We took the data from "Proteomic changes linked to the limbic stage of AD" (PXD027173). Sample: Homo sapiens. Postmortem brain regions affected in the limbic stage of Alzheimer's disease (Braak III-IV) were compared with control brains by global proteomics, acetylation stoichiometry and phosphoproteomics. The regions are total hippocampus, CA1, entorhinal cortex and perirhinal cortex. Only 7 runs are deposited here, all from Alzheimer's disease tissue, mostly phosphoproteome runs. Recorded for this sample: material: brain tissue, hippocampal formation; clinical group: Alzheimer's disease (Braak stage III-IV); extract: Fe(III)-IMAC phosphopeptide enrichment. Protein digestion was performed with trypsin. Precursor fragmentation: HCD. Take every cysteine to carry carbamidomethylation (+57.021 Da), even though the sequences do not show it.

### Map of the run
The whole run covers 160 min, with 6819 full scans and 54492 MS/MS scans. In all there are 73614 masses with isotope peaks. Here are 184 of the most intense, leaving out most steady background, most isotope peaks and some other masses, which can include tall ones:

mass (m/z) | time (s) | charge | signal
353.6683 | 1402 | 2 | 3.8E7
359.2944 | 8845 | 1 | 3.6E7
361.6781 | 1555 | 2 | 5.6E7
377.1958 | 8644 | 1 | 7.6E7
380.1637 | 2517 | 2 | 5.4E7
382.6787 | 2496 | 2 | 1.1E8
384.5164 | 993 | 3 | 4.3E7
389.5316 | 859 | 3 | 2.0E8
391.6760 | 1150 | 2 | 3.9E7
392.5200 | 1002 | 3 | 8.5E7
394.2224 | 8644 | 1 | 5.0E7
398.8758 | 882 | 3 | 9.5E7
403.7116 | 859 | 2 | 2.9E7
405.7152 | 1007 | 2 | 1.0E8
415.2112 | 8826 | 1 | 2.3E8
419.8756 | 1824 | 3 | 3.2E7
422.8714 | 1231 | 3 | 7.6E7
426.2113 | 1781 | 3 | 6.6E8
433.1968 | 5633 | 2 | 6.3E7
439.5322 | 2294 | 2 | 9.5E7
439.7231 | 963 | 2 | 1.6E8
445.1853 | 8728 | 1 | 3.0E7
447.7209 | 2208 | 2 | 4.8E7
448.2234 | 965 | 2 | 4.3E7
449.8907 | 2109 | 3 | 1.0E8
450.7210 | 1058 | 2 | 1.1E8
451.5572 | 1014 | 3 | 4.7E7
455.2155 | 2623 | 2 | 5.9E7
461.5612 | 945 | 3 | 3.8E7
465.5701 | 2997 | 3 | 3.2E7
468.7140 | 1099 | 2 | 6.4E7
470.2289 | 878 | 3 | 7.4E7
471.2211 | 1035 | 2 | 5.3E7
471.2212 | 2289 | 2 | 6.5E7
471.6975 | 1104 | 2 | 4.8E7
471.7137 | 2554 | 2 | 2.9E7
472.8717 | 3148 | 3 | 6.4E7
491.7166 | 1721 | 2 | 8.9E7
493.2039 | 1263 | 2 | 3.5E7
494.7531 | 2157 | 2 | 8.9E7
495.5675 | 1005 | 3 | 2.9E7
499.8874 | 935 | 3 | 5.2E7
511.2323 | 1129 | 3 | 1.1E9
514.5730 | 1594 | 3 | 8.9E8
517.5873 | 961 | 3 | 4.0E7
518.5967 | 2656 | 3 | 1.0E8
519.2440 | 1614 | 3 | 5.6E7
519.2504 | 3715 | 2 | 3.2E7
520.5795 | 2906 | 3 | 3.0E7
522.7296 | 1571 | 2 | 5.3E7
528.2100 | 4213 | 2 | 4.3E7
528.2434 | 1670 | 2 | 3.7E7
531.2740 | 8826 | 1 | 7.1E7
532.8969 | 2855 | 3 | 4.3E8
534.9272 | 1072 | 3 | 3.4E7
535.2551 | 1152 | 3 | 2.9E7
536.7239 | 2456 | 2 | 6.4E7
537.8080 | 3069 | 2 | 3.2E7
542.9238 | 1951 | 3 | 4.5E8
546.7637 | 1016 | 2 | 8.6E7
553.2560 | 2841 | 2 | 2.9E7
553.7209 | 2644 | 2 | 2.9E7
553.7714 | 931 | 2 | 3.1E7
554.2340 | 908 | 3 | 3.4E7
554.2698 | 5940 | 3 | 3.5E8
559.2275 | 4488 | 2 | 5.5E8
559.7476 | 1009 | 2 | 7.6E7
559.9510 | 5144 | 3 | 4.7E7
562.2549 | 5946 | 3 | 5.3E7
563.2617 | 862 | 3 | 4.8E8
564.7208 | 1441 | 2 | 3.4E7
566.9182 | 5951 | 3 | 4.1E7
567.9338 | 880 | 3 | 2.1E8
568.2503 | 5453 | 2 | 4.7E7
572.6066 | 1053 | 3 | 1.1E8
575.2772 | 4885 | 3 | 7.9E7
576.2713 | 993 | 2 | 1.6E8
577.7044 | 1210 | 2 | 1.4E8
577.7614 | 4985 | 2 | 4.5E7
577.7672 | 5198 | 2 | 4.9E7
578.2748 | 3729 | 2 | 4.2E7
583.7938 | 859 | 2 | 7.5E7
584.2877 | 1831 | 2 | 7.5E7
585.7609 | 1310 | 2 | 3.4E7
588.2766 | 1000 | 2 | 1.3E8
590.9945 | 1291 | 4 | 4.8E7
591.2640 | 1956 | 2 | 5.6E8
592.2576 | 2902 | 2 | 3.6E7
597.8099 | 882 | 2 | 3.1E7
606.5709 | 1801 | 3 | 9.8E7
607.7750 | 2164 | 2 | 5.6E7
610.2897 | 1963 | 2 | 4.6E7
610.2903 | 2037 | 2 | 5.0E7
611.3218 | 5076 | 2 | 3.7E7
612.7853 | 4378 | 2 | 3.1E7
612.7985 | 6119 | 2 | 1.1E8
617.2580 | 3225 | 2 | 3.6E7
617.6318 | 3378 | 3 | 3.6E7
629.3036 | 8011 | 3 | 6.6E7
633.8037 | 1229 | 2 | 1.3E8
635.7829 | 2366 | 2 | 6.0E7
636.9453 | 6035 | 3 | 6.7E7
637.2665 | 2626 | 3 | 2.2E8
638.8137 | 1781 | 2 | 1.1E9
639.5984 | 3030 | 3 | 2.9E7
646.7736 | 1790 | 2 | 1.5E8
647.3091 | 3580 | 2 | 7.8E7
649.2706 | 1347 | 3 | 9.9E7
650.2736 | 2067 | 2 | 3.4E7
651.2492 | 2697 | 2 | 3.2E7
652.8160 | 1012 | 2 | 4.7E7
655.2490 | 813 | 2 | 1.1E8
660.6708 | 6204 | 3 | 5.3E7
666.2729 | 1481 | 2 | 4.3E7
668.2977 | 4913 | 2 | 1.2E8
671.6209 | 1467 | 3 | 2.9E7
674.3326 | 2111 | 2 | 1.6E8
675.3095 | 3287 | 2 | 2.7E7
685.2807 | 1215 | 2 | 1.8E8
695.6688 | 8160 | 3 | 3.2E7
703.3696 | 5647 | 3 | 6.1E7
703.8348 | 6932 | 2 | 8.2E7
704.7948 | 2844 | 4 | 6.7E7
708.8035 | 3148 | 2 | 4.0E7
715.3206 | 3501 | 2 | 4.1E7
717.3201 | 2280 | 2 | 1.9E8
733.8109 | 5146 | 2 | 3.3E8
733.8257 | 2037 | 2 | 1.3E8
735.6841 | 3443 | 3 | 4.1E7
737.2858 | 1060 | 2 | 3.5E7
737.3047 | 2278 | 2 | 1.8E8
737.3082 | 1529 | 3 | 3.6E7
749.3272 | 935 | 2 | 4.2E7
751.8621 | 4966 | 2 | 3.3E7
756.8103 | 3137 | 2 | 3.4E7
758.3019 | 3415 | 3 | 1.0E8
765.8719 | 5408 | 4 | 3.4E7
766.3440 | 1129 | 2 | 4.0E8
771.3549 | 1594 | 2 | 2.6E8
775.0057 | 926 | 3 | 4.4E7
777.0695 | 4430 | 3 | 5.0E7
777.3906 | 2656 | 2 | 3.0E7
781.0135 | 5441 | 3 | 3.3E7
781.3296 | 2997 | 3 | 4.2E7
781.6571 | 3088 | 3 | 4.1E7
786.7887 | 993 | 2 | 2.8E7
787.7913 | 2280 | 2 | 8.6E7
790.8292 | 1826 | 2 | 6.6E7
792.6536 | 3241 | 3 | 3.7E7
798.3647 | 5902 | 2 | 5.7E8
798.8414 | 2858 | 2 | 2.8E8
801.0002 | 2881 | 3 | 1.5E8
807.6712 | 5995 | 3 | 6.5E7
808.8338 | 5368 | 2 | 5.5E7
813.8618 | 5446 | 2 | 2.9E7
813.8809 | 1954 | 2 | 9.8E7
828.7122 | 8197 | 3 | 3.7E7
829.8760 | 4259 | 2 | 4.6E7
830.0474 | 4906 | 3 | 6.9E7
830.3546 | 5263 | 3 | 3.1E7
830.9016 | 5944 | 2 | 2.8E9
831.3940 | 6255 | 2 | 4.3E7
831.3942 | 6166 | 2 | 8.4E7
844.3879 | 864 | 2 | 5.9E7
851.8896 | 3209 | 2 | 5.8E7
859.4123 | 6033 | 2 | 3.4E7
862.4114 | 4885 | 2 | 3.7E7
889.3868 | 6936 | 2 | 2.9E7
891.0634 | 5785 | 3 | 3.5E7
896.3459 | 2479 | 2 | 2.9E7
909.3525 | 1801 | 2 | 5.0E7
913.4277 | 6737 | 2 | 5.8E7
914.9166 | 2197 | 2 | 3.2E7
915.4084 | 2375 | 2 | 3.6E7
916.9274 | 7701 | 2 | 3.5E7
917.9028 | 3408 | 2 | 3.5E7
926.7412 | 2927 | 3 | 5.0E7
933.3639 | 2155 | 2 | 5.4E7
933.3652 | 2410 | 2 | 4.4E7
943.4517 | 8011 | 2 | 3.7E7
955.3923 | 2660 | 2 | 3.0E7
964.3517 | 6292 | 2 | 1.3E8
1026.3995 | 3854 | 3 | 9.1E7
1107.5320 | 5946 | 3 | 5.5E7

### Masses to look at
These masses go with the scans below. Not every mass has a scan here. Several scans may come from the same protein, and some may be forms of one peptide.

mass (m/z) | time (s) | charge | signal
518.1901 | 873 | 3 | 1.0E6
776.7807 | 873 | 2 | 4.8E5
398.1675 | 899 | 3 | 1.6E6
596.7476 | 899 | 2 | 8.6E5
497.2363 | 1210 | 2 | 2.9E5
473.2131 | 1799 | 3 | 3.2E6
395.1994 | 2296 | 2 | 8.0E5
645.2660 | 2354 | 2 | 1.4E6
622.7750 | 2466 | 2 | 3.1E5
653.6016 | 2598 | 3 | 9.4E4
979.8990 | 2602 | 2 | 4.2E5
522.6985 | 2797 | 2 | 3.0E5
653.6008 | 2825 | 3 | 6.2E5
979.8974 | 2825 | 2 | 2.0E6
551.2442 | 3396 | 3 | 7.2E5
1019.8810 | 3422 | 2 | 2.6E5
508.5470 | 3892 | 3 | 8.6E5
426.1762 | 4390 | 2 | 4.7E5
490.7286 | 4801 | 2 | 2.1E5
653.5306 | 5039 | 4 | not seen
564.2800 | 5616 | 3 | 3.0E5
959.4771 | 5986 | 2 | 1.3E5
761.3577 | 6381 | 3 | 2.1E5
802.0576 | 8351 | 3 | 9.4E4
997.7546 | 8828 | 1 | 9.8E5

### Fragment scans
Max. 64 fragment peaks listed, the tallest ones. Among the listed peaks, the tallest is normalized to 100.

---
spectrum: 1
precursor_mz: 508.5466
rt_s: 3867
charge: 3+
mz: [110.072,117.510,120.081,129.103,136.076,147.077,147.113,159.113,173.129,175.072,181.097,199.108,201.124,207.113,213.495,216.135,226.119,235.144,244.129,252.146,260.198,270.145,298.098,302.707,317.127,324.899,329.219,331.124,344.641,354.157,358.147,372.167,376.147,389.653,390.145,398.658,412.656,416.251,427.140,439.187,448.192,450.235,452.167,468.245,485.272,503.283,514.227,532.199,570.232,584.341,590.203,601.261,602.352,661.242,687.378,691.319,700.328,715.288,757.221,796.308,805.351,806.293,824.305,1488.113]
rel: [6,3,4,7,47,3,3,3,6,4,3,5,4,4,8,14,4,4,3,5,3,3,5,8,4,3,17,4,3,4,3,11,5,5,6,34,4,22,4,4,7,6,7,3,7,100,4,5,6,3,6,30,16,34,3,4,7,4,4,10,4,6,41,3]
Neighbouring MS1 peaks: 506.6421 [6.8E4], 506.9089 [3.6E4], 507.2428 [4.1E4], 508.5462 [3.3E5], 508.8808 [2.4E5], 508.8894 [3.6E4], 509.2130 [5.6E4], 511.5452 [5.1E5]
Putative peptide: SFHCEYVSSLS[+79.9663]K (fairly high)
Source protein: V-type proton ATPase subunit S1 (ATP6AP1, Q15904)
Annotated peaks: imm H 110.072; imm F 120.081; y_1-H2O 129.103; imm Y 136.076; int(SS-CO) 147.077; y_1 147.113; int(SL-CO) 173.129; int(SS) 175.072; int(SL) 201.124; a_2 207.113; y_2-H3PO4 216.135; y_5-H3PO4 2+ 252.146; int(HC) 298.098; y_3-H3PO4 329.219; b_5 2+ 331.124; b_3-H2O 354.157; b_3 372.167; b_6 2+ 412.656; y_4-H3PO4 416.251; int(HCE) 427.140; y_5-H3PO4 503.283; y_4 514.227; b_4 532.199; int(HCEY) 590.203; y_5 601.261; y_6-H3PO4 602.352; b_5 661.242; y_6 700.328; a_6 796.308; b_6-H2O 806.293; b_6 824.305

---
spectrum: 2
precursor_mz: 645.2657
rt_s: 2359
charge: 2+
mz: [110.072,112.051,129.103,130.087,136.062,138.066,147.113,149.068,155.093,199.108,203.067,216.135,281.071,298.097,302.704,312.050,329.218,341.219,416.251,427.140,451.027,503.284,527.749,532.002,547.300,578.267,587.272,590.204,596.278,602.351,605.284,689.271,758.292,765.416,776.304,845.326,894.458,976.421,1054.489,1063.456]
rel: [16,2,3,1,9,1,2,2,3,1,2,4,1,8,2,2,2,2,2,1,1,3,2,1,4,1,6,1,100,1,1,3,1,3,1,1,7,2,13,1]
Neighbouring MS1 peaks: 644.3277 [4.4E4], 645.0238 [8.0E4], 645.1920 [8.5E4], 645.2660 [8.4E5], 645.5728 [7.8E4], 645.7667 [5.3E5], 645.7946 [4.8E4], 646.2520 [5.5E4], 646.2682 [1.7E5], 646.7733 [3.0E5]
Compared with scan 1, this peptide measures about 234.10 Da lighter. The peaks in common include that scan's y_1. Moved by the same mass: that scan's b_4 to 298.097 (b_2 here), b_5 to 427.140 (b_3 here), b_6 to 590.204 (b_4 here).
Putative peptide: HCEYVSSLS[+79.9663]K (high)
Source protein: V-type proton ATPase subunit S1 (ATP6AP1, Q15904)
Annotated peaks: imm H 110.072; y_1-H2O 129.103; y_1-NH3 130.087; y_1 147.113; y_2-H3PO4 216.135; b_2 298.097; y_3-H3PO4 329.218; y_4-H3PO4 416.251; b_3 427.140; y_5-H3PO4 503.284; y_9-H3PO4 2+ 527.749; b_4 590.204; p-H3PO4 2+ 596.278; y_6-H3PO4 602.351; b_5 689.271; b_6-H2O 758.292; y_7-H3PO4 765.416; b_6 776.304; b_7-H2O 845.326; y_8-H3PO4 894.458; b_8 976.421; y_9-H3PO4 1054.489

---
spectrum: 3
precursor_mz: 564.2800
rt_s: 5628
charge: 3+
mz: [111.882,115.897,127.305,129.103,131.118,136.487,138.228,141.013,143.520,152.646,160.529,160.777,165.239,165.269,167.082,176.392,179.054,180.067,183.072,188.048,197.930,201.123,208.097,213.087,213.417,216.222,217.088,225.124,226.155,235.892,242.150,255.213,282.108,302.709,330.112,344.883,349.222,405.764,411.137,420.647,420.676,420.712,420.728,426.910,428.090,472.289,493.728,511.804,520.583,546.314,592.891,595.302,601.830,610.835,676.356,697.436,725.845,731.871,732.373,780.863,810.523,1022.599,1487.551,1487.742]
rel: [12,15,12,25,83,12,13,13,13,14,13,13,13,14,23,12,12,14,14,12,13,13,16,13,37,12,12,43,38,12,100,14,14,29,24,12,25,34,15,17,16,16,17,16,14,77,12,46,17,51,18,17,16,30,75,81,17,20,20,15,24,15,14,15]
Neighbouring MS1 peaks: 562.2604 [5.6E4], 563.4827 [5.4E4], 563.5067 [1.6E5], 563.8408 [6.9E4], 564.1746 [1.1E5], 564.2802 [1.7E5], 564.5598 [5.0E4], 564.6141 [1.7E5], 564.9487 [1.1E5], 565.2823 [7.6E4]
Putative peptide: LQMES[+79.9663]PDLPKPLSR (high)
Source protein: Cyclin-dependent kinase 18 (CDK18, Q07002)
Annotated peaks: int(LS) 201.123; int(PD) 213.087; b_2-NH3 225.124; int(PK) 226.155; b_2 242.150; y_6 2+ 349.222; y_7 2+ 405.764; int(MES[+79.9663]) 428.090; y_4 472.289; y_9 2+ 511.804; y_10-H3PO4 2+ 546.314; y_10 2+ 595.302; y_11-H3PO4 2+ 610.835; y_12-H3PO4 2+ 676.356; y_6 697.436; y_13-NH3 2+ 780.863; y_7 810.523; y_9 1022.599

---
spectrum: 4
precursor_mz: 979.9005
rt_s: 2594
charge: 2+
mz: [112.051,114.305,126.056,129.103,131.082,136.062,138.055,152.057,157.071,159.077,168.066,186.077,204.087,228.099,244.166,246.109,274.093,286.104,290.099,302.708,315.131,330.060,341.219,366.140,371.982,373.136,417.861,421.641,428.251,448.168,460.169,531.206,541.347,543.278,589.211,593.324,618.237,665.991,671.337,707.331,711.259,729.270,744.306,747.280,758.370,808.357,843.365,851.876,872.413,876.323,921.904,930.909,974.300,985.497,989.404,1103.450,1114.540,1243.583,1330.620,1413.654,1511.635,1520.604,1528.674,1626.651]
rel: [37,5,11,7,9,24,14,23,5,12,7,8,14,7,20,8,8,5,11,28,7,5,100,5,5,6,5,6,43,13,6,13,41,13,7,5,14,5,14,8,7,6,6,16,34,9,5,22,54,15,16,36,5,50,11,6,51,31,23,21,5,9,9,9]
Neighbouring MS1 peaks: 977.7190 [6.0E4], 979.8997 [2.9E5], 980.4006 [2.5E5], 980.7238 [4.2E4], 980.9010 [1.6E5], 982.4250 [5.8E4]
Putative peptide: SASSDT[+79.9663]SEELNSQDSPPK (fairly high)
Source protein: Na(+)/H(+) exchange regulatory cofactor NHE-RF1 (NHERF1, O14745)
Annotated peaks: y_1-H2O 129.103; a_2 131.082; b_2 159.077; b_3-H2O 228.099; y_2 244.166; b_3 246.109; int(SSD) 290.099; b_4-H2O 315.131; y_3 341.219; y_4 428.251; b_5 448.168; b_6-H3PO4 531.206; y_5 543.278; b_7-H3PO4 618.237; y_6 671.337; y_13-H3PO4 2+ 707.331; b_8-H3PO4 747.280; y_7 758.370; y_15-H3PO4 2+ 808.357; y_16-H3PO4 2+ 851.876; y_8 872.413; b_9-H3PO4 876.323; p-H3PO4 2+ 930.909; b_9 974.300; y_9 985.497; b_10-H3PO4 989.404; b_11-H3PO4 1103.450; y_10 1114.540; y_11 1243.583; y_12 1330.620; y_13-H3PO4 1413.654; y_13 1511.635; b_15-H3PO4 1520.604; y_14-H3PO4 1528.674; y_14 1626.651

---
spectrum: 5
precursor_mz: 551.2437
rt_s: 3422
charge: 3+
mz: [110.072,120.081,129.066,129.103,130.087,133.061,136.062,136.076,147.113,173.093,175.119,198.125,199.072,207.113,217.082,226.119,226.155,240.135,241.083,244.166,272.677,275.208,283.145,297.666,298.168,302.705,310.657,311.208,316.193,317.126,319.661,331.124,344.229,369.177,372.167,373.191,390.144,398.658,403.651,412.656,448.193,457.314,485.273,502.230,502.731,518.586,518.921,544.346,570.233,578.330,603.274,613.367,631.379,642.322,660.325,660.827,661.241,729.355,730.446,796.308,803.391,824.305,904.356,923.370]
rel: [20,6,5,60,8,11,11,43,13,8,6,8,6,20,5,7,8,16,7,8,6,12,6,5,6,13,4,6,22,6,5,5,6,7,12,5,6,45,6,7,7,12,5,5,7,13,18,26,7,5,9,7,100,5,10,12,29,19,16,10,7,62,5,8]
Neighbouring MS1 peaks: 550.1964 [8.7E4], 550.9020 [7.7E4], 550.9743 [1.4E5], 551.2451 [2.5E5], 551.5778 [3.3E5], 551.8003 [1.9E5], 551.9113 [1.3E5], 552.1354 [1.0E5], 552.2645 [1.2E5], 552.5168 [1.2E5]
Relative to scan 1, the neutral mass is about 128.09 Da heavier. The peaks in common include scan 1's b_3, b_5, b_5 2+, b_6, b_6 2+ and y_1. Shifted by that mass: that scan's y_4 to 642.322 (y_5 here), y_5 to 729.355 (y_6 here).
Putative peptide: SFHCEYVSSLS[+79.9663]KK (fairly high)
Source protein: V-type proton ATPase subunit S1 (ATP6AP1, Q15904)
Annotated peaks: imm H 110.072; imm F 120.081; y_1-H2O 129.103; y_1-NH3 130.087; imm Y 136.076; y_1 147.113; a_2 207.113; y_5-H3PO4 2+ 272.677; y_2 275.208; y_6-H3PO4 2+ 316.193; b_5 2+ 331.124; y_3-H3PO4 344.229; b_3 372.167; b_6-H2O 2+ 403.651; b_6 2+ 412.656; y_4-H3PO4 457.314; p-H3PO4 3+ 518.586; p-H3PO4 3+ isotope 518.921; y_5-H3PO4 544.346; y_6-H3PO4 631.379; y_5 642.322; y_11-H3PO4 2+ 660.325; y_11-H3PO4 2+ isotope 660.827; b_5 661.241; y_6 729.355; y_7-H3PO4 730.446; a_6 796.308; b_6 824.305; b_7 923.370

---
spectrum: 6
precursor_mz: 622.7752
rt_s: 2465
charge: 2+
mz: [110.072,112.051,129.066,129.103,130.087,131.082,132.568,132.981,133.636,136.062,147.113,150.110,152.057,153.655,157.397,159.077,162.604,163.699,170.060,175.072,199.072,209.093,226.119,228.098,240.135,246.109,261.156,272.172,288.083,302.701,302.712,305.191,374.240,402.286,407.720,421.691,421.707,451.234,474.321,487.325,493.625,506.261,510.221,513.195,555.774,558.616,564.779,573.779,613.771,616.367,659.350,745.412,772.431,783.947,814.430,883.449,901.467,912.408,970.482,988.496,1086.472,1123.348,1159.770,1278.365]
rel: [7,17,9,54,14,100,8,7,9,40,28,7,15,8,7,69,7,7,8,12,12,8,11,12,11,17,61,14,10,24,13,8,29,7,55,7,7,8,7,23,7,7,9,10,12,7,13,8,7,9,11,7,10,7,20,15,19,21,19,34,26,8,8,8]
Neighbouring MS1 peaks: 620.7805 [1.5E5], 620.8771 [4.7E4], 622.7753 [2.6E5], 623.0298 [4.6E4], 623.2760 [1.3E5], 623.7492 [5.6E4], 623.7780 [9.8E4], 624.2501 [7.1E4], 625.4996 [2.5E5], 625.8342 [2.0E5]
Putative peptide: SASSS[+79.9663]EELINK (high)
Source protein: EH domain-binding protein 1 (EHBP1, Q8NDI1)
Annotated peaks: y_1-H2O 129.103; y_1-NH3 130.087; a_2 131.082; y_1 147.113; b_2 159.077; int(SS) 175.072; b_3-H2O 228.098; b_3 246.109; y_2 261.156; y_3 374.240; y_7-H3PO4 2+ 407.720; y_8-H3PO4 2+ 451.234; y_4 487.325; p-H2O 2+ 613.771; y_5 616.367; y_6 745.412; y_7-H3PO4 814.430; y_8-H3PO4 901.467; y_7 912.408; y_9-H3PO4 988.496; y_9 1086.472

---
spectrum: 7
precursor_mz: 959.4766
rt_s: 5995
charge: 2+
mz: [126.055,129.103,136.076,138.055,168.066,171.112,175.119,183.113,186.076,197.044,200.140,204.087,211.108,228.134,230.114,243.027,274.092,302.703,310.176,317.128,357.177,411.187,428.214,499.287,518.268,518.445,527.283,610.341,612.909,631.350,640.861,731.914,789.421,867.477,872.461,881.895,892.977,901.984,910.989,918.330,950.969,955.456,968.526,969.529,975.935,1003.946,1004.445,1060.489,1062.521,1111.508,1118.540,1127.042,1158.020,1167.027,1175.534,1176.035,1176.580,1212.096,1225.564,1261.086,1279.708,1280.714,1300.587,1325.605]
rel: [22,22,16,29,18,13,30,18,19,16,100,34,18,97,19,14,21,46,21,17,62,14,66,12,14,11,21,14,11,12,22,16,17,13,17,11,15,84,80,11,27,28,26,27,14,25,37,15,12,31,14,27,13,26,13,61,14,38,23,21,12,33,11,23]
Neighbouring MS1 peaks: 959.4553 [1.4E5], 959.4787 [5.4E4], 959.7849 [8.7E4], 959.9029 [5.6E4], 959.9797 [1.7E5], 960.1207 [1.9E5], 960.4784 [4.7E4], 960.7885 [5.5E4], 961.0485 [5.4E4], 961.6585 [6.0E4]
Putative peptide: EQTLS[+79.9663]PTITSGLHNIAR (low); EQT[+79.9663]LSPTITSGLHNIAR (very low)
Source protein: Protein transport protein Sec31A (SEC31A, O94979)
Annotated peaks for the leading candidate: y_1 175.119; a_2 230.114; y_5 610.341; y_12-H2O 2+ 631.350; y_8 867.477; p-NH3 2+ 950.969; y_9 968.526; y_9 isotope 969.529; y_12 1279.708

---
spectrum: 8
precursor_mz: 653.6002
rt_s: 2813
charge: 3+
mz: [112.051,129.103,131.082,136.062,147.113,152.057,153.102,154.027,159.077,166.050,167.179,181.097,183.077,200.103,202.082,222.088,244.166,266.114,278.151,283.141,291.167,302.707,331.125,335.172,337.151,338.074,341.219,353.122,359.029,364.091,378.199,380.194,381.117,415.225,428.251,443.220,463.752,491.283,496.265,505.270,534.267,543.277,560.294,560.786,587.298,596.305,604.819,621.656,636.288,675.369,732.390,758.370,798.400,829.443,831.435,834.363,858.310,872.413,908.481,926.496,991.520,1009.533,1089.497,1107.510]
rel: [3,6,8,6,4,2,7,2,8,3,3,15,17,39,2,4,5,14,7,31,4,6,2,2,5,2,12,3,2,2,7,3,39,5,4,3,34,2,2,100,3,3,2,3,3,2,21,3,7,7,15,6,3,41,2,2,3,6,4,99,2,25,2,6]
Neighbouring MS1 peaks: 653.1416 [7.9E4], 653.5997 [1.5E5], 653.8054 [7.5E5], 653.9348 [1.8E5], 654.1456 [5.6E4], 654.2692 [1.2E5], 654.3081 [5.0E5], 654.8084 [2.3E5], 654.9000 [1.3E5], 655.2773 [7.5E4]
Putative peptide: SASSDTS[+79.9663]EELNSQDSPPK (very low); SASS[+79.9663]DTSEELNSQDSPPK (very low); SAS[+79.9663]SDTSEELNSQDSPPK (very low); SASSDT[+79.9663]SEELNSQDSPPK (very low)
Source protein: Na(+)/H(+) exchange regulatory cofactor NHE-RF1 (NHERF1, O14745)
Annotated peaks for the leading candidate: y_1-H2O 129.103; a_2 131.082; y_1 147.113; b_2 159.077; y_2 244.166; y_3 341.219; y_4 428.251; y_5 543.277; y_7 758.370; y_8 872.413

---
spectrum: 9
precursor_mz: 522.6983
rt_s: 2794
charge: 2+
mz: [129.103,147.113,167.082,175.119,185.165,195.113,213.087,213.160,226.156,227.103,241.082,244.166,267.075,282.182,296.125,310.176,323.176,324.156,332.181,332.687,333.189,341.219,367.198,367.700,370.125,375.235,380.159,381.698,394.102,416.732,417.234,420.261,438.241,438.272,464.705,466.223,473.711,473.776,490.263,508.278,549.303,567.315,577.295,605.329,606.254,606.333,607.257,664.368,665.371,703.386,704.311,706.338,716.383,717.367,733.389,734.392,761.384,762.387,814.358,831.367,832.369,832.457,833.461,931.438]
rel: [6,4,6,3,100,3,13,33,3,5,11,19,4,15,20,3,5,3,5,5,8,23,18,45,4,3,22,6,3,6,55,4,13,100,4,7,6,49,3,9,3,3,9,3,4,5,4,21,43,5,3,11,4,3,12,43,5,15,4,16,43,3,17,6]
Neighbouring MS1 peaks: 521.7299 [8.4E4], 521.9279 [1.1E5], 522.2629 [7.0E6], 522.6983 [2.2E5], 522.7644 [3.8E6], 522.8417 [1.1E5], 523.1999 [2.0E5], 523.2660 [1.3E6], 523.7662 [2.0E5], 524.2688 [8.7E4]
Putative peptide: [+42.0106]-S[+79.9663]EESDSLR (fairly high)
Source protein: Alpha-tocopherol transfer protein-like (TTPAL, Q9BTX7)
Annotated peaks: y_1 175.119; b_2-H3PO4 241.082; b_3-H3PO4 370.125; y_3 375.235; p-H3PO4 2+ 473.711; y_4 490.263; y_5 577.295; y_6 706.338

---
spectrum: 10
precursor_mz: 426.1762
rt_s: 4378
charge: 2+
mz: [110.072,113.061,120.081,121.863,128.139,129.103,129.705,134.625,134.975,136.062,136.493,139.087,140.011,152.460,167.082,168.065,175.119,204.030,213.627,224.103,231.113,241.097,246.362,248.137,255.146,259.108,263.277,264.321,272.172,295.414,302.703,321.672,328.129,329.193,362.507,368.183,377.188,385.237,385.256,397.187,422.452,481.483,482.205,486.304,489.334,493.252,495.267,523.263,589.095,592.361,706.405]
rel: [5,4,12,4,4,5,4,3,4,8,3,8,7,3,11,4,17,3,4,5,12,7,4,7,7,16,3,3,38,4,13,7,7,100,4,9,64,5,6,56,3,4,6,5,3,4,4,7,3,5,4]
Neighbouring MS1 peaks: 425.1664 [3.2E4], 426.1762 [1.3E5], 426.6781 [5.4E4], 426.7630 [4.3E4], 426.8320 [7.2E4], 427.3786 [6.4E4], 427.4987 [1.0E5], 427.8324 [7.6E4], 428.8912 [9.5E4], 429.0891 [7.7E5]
Putative peptide: [-17.0265]-QFS[+79.9663]PGPR (high)
Source protein: Neurobeachin (NBEA, Q8NFP9)
Annotated peaks: imm F 120.081; y_1 175.119; y_4 2+ 213.627; a_2 231.113; b_2-H2O 241.097; y_5-H3PO4 2+ 248.137; y_2-NH3 255.146; b_2 259.108; y_2 272.172; y_6-H3PO4 2+ 321.672; b_3-H3PO4 328.129; y_3 329.193; p-H3PO4 2+ 377.188; b_5-H3PO4 482.205; y_5-H3PO4 495.267

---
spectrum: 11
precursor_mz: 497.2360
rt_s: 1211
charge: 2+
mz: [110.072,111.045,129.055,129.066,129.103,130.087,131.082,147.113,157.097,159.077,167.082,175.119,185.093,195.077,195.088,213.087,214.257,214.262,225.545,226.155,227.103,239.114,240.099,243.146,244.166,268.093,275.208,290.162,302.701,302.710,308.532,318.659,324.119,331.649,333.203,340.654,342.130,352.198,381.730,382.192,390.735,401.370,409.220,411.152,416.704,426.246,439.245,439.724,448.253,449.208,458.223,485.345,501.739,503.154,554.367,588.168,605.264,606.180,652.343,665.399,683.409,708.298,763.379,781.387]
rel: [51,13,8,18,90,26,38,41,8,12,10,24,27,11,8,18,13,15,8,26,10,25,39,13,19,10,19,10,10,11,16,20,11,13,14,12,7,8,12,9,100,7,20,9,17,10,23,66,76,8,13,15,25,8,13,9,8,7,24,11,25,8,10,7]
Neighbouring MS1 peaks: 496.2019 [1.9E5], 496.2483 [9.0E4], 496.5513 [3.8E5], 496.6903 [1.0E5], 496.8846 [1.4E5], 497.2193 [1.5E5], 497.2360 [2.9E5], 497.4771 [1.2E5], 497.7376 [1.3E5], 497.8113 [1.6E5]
Putative peptide: DPES[+79.9663]PIKK (high)
Source protein: EH domain-binding protein 1 (EHBP1, Q8NDI1)
Annotated peaks: y_1-H2O 129.103; y_1-NH3 130.087; y_1 147.113; a_2 185.093; b_2-H2O 195.077; b_2 213.087; int(PE) 227.103; y_2 275.208; b_3-H2O 324.119; b_3 342.130; y_6-H2O 2+ 382.192; y_7-H3PO4 2+ 390.735; b_4-H3PO4 411.152; y_7 2+ 439.724; p-H3PO4 2+ 448.253; y_4 485.345; y_5-H3PO4 554.367; b_5-H2O 588.168; b_5 606.180; y_5 652.343; y_6-H3PO4 683.409; y_6-H2O 763.379; y_6 781.387

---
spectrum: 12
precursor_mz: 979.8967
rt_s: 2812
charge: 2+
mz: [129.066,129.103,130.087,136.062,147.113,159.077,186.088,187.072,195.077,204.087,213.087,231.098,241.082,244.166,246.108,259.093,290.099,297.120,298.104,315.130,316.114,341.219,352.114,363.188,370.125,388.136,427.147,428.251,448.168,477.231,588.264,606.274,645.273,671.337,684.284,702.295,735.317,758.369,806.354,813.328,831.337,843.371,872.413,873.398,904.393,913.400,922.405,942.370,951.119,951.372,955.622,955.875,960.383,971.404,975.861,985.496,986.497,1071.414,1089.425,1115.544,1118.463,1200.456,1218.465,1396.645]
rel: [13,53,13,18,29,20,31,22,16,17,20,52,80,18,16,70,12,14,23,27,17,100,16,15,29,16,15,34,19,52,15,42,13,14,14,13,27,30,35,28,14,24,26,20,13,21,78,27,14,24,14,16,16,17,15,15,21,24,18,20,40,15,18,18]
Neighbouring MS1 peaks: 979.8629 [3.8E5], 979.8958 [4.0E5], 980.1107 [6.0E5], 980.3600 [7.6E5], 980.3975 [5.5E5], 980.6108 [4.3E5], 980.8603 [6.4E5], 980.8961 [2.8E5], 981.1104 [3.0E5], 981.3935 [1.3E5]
The same precursor as scan 4, but 4 min later. A modification may sit on another residue here, which would move the fragments between the two sites. The peaks in common include scan 4's b_5, y_2, y_3, y_4, y_6, y_7, y_8 and y_9.
Putative peptide: SASSDTS[+79.9663]EELNSQDSPPK (low); SASSDT[+79.9663]SEELNSQDSPPK (very low)
Source protein: Na(+)/H(+) exchange regulatory cofactor NHE-RF1 (NHERF1, O14745)
Annotated peaks for the leading candidate: y_1-H2O 129.103; y_1-NH3 130.087; y_1 147.113; b_2 159.077; y_2 244.166; b_3 246.108; int(SSD) 290.099; b_4-H2O 315.130; y_3 341.219; y_4 428.251; b_5 448.168; y_6 671.337; y_7 758.369; y_8 872.413; y_9 985.496

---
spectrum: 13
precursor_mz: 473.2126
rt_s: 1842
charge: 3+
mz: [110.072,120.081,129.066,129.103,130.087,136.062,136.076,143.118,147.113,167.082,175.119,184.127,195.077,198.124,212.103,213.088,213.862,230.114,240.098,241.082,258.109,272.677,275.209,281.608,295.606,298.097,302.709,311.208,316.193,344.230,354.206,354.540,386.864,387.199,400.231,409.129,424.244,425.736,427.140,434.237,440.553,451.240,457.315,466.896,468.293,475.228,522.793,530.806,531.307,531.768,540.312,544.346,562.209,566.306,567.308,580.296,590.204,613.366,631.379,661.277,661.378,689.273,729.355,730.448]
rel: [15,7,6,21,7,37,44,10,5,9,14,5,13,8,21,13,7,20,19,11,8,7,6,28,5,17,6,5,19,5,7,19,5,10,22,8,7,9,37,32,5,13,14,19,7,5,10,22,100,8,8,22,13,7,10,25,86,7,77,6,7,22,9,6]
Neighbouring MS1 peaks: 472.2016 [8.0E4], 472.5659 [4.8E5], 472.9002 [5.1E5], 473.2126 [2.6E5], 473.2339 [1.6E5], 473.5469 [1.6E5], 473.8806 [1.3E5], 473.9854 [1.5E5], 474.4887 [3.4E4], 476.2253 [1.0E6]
Compared with scan 2, the neutral mass is about 128.10 Da heavier. Shared peaks include that scan's b_2, b_3, b_4, b_5 and y_1.
Putative peptide: HCEYVSSLS[+79.9663]KK (fairly high)
Source protein: V-type proton ATPase subunit S1 (ATP6AP1, Q15904)
Annotated peaks: imm H 110.072; y_1-H2O 129.103; y_1-NH3 130.087; imm Y 136.076; y_1 147.113; y_5-H3PO4 2+ 272.677; y_2 275.209; b_4 2+ 295.606; b_2 298.097; y_6-H3PO4 2+ 316.193; y_3-H3PO4 344.230; b_3-H2O 409.129; b_3 427.140; p-H3PO4 3+ 440.553; y_4-H3PO4 457.315; y_5-H3PO4 544.346; a_4 562.209; b_4 590.204; y_6-H3PO4 631.379; a_5 661.277; b_5 689.273; y_6 729.355; y_7-H3PO4 730.448

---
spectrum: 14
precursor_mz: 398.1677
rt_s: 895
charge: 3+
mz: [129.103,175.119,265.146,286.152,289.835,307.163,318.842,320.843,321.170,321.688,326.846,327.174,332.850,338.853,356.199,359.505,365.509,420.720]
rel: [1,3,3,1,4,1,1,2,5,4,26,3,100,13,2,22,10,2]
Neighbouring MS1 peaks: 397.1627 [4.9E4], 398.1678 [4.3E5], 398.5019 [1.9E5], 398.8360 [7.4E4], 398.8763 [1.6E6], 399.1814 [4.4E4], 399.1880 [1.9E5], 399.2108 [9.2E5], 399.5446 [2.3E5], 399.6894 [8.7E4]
Putative peptide: ERS[+79.9663]LS[+79.9663]RER (fairly high)
Source protein: Serine/arginine-rich splicing factor 3 (SRSF3, P84103)
Annotated peaks: y_1 175.119; y_4-H3PO4 2+ 265.146; b_2 286.152; y_5-H3PO4 2+ 321.688; p-H3PO4 3+ 365.509

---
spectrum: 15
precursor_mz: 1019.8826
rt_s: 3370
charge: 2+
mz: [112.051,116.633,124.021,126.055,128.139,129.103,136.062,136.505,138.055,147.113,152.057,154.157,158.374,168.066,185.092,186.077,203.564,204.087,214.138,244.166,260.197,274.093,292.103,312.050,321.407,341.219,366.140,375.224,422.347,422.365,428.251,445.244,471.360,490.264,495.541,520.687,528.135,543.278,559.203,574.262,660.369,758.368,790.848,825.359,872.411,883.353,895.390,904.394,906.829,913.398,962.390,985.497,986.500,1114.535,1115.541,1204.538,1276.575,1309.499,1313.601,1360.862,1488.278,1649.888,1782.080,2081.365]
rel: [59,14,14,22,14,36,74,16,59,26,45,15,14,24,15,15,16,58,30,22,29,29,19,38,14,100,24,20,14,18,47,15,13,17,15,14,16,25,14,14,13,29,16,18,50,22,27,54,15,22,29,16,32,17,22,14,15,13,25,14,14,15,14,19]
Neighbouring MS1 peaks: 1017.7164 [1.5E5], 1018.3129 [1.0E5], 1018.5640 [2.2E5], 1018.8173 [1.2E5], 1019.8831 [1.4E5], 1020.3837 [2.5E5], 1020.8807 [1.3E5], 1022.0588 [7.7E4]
Putative peptide: S[+79.9663]ASSDTS[+79.9663]EELNSQDSPPK (very low); S[+79.9663]ASSDT[+79.9663]SEELNSQDSPPK (very low); SASS[+79.9663]DTS[+79.9663]EELNSQDSPPK (very low); SASS[+79.9663]DT[+79.9663]SEELNSQDSPPK (very low)
Source protein: Na(+)/H(+) exchange regulatory cofactor NHE-RF1 (NHERF1, O14745), if the peptide is right
Annotated peaks for the leading candidate: y_1-H2O 129.103; y_1 147.113; y_2 244.166; y_3 341.219; y_4 428.251; b_5 528.135; y_5 543.278; y_7 758.368; y_8 872.411; y_9 985.497; y_10 1114.535; y_10 isotope 1115.541

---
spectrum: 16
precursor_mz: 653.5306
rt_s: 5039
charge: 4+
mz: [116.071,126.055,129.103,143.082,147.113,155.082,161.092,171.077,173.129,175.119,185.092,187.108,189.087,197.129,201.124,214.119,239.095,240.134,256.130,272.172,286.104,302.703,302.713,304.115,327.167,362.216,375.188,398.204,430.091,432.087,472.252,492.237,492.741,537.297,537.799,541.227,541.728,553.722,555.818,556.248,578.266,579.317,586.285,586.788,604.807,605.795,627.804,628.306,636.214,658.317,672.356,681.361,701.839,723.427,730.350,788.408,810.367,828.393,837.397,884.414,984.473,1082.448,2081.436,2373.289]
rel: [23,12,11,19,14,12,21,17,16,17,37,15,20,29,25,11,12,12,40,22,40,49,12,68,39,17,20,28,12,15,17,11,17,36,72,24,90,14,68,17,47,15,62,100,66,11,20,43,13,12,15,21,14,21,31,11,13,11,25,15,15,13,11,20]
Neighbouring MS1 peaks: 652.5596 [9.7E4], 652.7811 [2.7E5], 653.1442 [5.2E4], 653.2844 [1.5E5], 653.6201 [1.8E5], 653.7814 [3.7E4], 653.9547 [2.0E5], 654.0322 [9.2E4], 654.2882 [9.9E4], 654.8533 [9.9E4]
Putative peptide: [+42.0106]-AAAAAAGPS[+79.9663]PGSGPGDSPEGPEGEAPER (low); [+42.0106]-AAAAAAGPSPGSGPGDS[+79.9663]PEGPEGEAPER (very low); [+42.0106]-AAAAAAGPSPGS[+79.9663]GPGDSPEGPEGEAPER (very low)
Source protein: Vacuolar protein sorting-associated protein 51 homolog (VPS51, Q9UID3)
Annotated peaks for the leading candidate: y_1 175.119; b_2 185.092; b_3 256.130; b_4 327.167; b_5 398.204; y_4 472.252; y_6 658.317; y_8 884.414

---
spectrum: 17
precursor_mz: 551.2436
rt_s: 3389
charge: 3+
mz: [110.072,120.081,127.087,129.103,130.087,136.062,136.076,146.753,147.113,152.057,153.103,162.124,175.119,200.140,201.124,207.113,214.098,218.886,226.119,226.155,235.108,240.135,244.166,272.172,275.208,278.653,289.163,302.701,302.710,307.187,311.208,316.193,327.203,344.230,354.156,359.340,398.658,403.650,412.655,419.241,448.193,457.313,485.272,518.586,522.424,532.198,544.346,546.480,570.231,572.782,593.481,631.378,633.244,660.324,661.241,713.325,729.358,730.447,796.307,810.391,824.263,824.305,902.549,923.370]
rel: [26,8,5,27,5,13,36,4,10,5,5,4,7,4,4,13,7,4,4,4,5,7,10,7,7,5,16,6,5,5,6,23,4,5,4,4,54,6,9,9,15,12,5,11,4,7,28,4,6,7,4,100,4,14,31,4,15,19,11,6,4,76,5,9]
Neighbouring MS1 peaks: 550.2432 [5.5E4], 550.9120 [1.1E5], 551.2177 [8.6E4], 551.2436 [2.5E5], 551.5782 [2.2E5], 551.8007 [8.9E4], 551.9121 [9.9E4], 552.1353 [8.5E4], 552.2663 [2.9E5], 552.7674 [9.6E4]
The same precursor as scan 5. The peaks in common include scan 5's b_5, b_6, b_6 2+, b_7, y_1, y_2 and y_6.
Putative peptide: SFHCEYVSSLS[+79.9663]KK (fairly high)
Source protein: V-type proton ATPase subunit S1 (ATP6AP1, Q15904)
Annotated peaks: imm H 110.072; imm F 120.081; y_1-H2O 129.103; y_1-NH3 130.087; imm Y 136.076; y_1 147.113; int(SL) 201.124; a_2 207.113; b_2 235.108; y_2 275.208; y_6-H3PO4 2+ 316.193; y_3-H3PO4 344.230; b_3-H2O 354.156; b_6-H2O 2+ 403.650; b_6 2+ 412.655; y_4-H3PO4 457.313; p-H3PO4 3+ 518.586; b_4 532.198; y_5-H3PO4 544.346; y_6-H3PO4 631.378; a_5 633.244; y_11-H3PO4 2+ 660.324; b_5 661.241; y_6 729.358; y_7-H3PO4 730.447; a_6 796.307; b_6 824.305; b_7 923.370

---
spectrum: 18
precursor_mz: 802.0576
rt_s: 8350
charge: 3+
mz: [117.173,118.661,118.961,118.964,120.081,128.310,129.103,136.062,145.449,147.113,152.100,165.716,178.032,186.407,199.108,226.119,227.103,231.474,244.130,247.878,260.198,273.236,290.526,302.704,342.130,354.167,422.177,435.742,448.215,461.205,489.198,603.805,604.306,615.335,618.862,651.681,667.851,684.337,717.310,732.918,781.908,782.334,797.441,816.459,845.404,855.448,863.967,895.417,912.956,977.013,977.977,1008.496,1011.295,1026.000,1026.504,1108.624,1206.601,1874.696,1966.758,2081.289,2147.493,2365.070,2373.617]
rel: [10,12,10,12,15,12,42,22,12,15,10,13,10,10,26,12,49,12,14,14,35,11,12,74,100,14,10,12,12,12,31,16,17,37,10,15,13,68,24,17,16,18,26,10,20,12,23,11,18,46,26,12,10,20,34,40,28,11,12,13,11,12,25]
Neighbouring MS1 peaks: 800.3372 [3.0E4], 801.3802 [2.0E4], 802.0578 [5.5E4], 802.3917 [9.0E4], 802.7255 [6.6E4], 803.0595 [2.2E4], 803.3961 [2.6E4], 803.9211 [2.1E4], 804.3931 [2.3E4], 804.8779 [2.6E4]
Putative peptide: [-17.0265]-QEIPEDFLDKPTLLS[+79.9663]PEELK (high)
Source protein: E3 ubiquitin-protein ligase RNF146 (RNF146, Q9NTX7)
Annotated peaks: imm F 120.081; y_1-H2O 129.103; y_1 147.113; y_2 260.198; int(PED) 342.130; b_3 354.167; y_7 2+ 448.215; int(PEDF) 489.198; y_10 2+ 603.805; y_10 2+ isotope 604.306; y_5 615.335; y_11-H3PO4 2+ 618.862; y_11 2+ 667.851; y_17 3+ 684.337; int(PEDFLD) 717.310; y_13-H3PO4 2+ 732.918; y_13 2+ 781.908; y_6 782.334; y_7-H3PO4 797.441; y_14 2+ 855.448; y_15-H3PO4 2+ 863.967; y_7 895.417; y_15 2+ 912.956; y_17-H3PO4 2+ 977.013; y_8 1008.496; y_17 2+ 1026.000; y_17 2+ isotope 1026.504; y_10-H3PO4 1108.624; y_10 1206.601

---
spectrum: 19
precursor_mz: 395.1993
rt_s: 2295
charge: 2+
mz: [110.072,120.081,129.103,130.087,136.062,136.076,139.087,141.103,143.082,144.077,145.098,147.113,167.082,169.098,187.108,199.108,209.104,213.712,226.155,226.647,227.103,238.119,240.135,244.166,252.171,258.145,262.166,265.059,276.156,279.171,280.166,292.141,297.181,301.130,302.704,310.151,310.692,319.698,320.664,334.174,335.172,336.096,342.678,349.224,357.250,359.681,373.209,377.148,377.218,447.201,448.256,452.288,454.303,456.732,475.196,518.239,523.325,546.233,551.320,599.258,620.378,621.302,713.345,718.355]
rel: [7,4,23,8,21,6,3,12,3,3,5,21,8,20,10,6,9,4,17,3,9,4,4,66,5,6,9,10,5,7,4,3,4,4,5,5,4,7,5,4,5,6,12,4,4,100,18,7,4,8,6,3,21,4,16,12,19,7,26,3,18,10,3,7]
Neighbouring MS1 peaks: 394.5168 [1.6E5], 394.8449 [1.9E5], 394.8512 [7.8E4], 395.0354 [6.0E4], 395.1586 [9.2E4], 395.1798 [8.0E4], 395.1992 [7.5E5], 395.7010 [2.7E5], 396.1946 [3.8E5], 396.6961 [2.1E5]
Putative peptide: APS[+79.9663]PLPK (high)
Source protein: Ubiquitin-associated domain-containing protein 1 (UBAC1, Q9BSL1)
Annotated peaks: y_1-H2O 129.103; y_1-NH3 130.087; a_2 141.103; y_1 147.113; b_2 169.098; y_2-H2O 226.155; b_3-H3PO4 238.119; y_2 244.166; y_5-H3PO4 2+ 262.166; int(PS[+79.9663]) 265.059; y_6-H3PO4 2+ 310.692; b_4-H3PO4 335.172; b_3 336.096; y_3 357.250; y_6 2+ 359.681; b_5-H3PO4 448.256; y_4 454.303; int(PS[+79.9663]PL) 475.196; a_5 518.239; y_5-H3PO4 523.325; b_5 546.233; y_6-H3PO4 620.378; y_5 621.302; y_6 718.355

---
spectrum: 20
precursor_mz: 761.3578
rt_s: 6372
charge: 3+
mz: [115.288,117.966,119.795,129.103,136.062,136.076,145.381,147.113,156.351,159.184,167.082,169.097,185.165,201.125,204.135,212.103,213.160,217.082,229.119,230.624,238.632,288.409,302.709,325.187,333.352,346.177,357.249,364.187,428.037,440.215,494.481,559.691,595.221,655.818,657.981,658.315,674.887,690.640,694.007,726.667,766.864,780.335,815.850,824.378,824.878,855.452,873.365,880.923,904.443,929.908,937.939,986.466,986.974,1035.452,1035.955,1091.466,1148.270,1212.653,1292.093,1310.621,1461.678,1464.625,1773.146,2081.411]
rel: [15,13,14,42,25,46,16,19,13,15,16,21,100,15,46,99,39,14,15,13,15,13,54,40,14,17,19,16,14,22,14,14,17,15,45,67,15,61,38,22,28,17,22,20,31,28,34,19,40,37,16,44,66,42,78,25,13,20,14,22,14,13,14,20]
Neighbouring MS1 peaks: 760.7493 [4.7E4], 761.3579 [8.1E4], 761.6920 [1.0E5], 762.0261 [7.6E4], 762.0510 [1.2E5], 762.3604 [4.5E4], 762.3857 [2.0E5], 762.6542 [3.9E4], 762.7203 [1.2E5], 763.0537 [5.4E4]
Putative peptide: IVPNIDAGSIIS[+79.9663]DTERSDDGK (low); IVPNIDAGSIISDTERS[+79.9663]DDGK (very low); IVPNIDAGSIISDT[+79.9663]ERSDDGK (very low)
Source protein: Neurobeachin (NBEA, Q8NFP9)
Annotated peaks for the leading candidate: y_1-H2O 129.103; y_1 147.113; a_2 185.165; y_2 204.135; b_2 213.160; int(PNI) 325.187; int(PNID) 440.215; y_10 2+ 595.221; y_19 3+ 690.640; y_15-H3PO4 2+ 766.864; y_14 2+ 780.335; y_15 2+ 815.850; y_16-H3PO4 2+ 824.378; y_16-H3PO4 2+ isotope 824.878; y_16 2+ 873.365; y_17-H3PO4 2+ 880.923; y_17 2+ 929.908; y_18-H3PO4 2+ 937.939; y_19-H3PO4 2+ 986.466; y_19-H3PO4 2+ isotope 986.974; y_19 2+ 1035.452; y_19 2+ isotope 1035.955; y_10-H3PO4 1091.466; y_14-H3PO4 1461.678

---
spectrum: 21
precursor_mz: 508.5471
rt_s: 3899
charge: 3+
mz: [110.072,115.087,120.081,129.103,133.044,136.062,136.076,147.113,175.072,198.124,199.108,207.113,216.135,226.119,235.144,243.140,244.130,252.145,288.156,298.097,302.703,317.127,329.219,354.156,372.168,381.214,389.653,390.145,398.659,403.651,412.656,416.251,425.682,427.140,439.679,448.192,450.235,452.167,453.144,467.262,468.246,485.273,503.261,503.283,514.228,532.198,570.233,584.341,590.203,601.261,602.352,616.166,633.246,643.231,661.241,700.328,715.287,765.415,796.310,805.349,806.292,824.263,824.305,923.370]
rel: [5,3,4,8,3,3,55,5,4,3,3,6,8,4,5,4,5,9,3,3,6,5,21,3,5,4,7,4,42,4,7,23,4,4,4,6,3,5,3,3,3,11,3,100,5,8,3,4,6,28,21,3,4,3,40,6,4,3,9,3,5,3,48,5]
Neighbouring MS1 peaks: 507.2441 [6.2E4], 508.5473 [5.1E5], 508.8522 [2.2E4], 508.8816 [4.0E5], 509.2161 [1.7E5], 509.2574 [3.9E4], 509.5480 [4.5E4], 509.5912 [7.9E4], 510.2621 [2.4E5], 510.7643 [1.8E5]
The same precursor as scan 1. Shared peaks include that scan's b_4, b_5, b_6, b_6 2+, y_1, y_4, y_5 and y_6.
Putative peptide: SFHCEYVSSLS[+79.9663]K (fairly high)
Source protein: V-type proton ATPase subunit S1 (ATP6AP1, Q15904)
Annotated peaks: imm H 110.072; imm F 120.081; y_1-H2O 129.103; imm C(cam) 133.044; imm Y 136.076; y_1 147.113; int(SS) 175.072; a_2 207.113; y_2-H3PO4 216.135; y_5-H3PO4 2+ 252.145; int(SSL) 288.156; int(HC) 298.097; y_3-H3PO4 329.219; b_3-H2O 354.156; b_3 372.168; b_6-H2O 2+ 403.651; b_6 2+ 412.656; y_4-H3PO4 416.251; int(HCE) 427.140; int(CEY) 453.144; y_5-H3PO4 503.283; y_4 514.228; b_4 532.198; int(HCEY) 590.203; y_5 601.261; y_6-H3PO4 602.352; a_5 633.246; b_5-H2O 643.231; b_5 661.241; y_6 700.328; y_7-H3PO4 765.415; a_6 796.310; b_6-H2O 806.292; b_6 824.305; b_7 923.370

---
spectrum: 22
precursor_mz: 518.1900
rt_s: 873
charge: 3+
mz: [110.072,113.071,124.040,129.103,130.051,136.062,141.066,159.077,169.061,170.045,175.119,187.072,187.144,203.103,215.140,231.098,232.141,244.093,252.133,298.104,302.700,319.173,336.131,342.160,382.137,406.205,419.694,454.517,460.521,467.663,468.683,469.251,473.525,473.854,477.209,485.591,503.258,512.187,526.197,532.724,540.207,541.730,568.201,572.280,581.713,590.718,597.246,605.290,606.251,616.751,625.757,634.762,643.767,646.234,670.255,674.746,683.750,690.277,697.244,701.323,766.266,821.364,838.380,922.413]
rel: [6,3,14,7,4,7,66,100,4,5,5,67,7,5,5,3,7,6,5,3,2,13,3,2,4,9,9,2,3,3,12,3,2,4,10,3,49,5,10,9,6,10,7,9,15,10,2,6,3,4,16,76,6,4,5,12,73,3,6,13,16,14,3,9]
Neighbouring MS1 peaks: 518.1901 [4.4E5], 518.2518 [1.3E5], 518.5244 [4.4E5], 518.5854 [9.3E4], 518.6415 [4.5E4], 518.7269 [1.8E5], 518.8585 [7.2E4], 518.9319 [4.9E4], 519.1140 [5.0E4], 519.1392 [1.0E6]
Putative peptide: GEGEEDHES[+79.9663]PSSGR (high)
Source protein: E3 ubiquitin-protein ligase RNF146 (RNF146, Q9NTX7)
Annotated peaks: imm H 110.072; a_2 159.077; b_2-H2O 169.061; y_1 175.119; b_2 187.072; y_2 232.141; b_3 244.093; y_5 2+ 252.133; y_3 319.173; int(EDH) 382.137; y_4 406.205; y_8-H3PO4 2+ 419.694; y_8 2+ 468.683; y_9-H3PO4 2+ 477.209; y_5 503.258; p-H2O 3+ 512.187; y_9 2+ 526.197; y_10-H3PO4 2+ 541.730; y_6-H3PO4 572.280; y_10-H2O 2+ 581.713; y_10 2+ 590.718; y_11-H3PO4 2+ 606.251; y_12-H3PO4 2+ 634.762; y_11-H2O 2+ 646.234; y_6 670.255; y_12-H2O 2+ 674.746; y_12 2+ 683.750; y_7-H3PO4 701.323; y_8-H3PO4 838.380

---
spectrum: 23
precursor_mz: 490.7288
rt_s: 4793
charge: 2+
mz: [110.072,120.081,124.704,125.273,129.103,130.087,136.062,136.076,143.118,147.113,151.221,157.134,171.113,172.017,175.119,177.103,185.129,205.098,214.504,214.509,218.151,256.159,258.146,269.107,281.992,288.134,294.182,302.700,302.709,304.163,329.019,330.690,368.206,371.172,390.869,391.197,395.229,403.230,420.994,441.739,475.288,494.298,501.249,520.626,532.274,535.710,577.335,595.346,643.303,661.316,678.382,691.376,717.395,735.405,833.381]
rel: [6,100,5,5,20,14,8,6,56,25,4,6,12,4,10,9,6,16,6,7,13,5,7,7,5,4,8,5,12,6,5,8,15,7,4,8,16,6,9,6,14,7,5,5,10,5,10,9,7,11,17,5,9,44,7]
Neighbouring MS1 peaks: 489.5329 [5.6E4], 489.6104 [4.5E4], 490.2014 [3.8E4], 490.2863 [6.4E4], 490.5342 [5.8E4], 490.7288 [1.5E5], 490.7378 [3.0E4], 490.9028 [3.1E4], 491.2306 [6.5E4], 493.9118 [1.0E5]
Putative peptide: FGT[+79.9663]TVTFK (fairly high); FGTT[+79.9663]VTFK (very low)
Source protein: V-type proton ATPase subunit S1 (ATP6AP1, Q15904)
Annotated peaks for the leading candidate: imm F 120.081; y_1-H2O 129.103; y_1-NH3 130.087; y_1 147.113; a_2 177.103; b_2 205.098; b_3-H3PO4 288.134; y_2 294.182; y_7-H3PO4 2+ 368.206; y_3 395.229; p-H3PO4 2+ 441.739; y_4 494.298; y_5-H2O 577.335; y_5 595.346; y_6-H3PO4 678.382; y_7-H3PO4 735.405; y_7 833.381

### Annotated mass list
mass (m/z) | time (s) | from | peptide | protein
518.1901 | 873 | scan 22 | GEGEEDHES[+79.9663]PSSGR | RNF146
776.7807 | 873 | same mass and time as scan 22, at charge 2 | GEGEEDHES[+79.9663]PSSGR | RNF146
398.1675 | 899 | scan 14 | ERS[+79.9663]LS[+79.9663]RER | SRSF3
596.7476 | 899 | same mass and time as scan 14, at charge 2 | ERS[+79.9663]LS[+79.9663]RER | SRSF3
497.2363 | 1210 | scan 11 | DPES[+79.9663]PIKK | EHBP1
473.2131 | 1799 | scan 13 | HCEYVSSLS[+79.9663]KK | ATP6AP1
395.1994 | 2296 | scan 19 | APS[+79.9663]PLPK | UBAC1
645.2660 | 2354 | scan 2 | HCEYVSSLS[+79.9663]K | ATP6AP1
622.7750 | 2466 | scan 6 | SASSS[+79.9663]EELINK | EHBP1
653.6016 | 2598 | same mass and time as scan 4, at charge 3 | SASSDT[+79.9663]SEELNSQDSPPK | NHERF1
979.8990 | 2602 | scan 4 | SASSDT[+79.9663]SEELNSQDSPPK | NHERF1
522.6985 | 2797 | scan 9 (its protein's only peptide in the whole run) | [+42.0106]-S[+79.9663]EESDSLR | TTPAL (rests on one peptide)
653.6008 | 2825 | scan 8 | SASSDTS[+79.9663]EELNSQDSPPK (site uncertain) | NHERF1
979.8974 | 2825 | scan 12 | SASSDTS[+79.9663]EELNSQDSPPK (site uncertain) | NHERF1
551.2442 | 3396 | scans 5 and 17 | SFHCEYVSSLS[+79.9663]KK | ATP6AP1
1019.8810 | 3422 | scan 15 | S[+79.9663]ASSDTS[+79.9663]EELNSQDSPPK (only a guess) | NHERF1, if the peptide is right
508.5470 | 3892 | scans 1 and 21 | SFHCEYVSSLS[+79.9663]K | ATP6AP1
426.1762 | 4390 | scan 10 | [-17.0265]-QFS[+79.9663]PGPR | NBEA
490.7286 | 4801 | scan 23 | FGT[+79.9663]TVTFK (site uncertain) | ATP6AP1
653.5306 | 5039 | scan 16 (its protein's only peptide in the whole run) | [+42.0106]-AAAAAAGPS[+79.9663]PGSGPGDSPEGPEGEAPER (site uncertain) | VPS51 (rests on one peptide)
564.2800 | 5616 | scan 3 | LQMES[+79.9663]PDLPKPLSR | CDK18
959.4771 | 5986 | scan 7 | EQTLS[+79.9663]PTITSGLHNIAR (site uncertain) | SEC31A
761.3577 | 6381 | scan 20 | IVPNIDAGSIIS[+79.9663]DTERSDDGK (site uncertain) | NBEA
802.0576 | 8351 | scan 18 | [-17.0265]-QEIPEDFLDKPTLLS[+79.9663]PEELK | RNF146
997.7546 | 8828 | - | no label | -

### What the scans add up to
- Scans 1, 2, 5, 13, 17, 21 and 23: 5 peptides of V-type proton ATPase subunit S1 (ATP6AP1, Q15904). These scans cover residues 317-324 and 368-380 of its 470 residues.
- Scans 6 and 11: 2 peptides of EH domain-binding protein 1 (EHBP1, Q8NDI1). These scans cover residues 241-251 and 748-755 of its 1231 residues.
- Scans 10 and 20: 2 peptides of Neurobeachin (NBEA, Q8NFP9). These scans cover residues 1251-1271 and 1319-1325 of its 2946 residues.
- Scans 18 and 22: 2 peptides of E3 ubiquitin-protein ligase RNF146 (RNF146, Q9NTX7). These scans cover residues 76-95 and 264-277 of its 359 residues.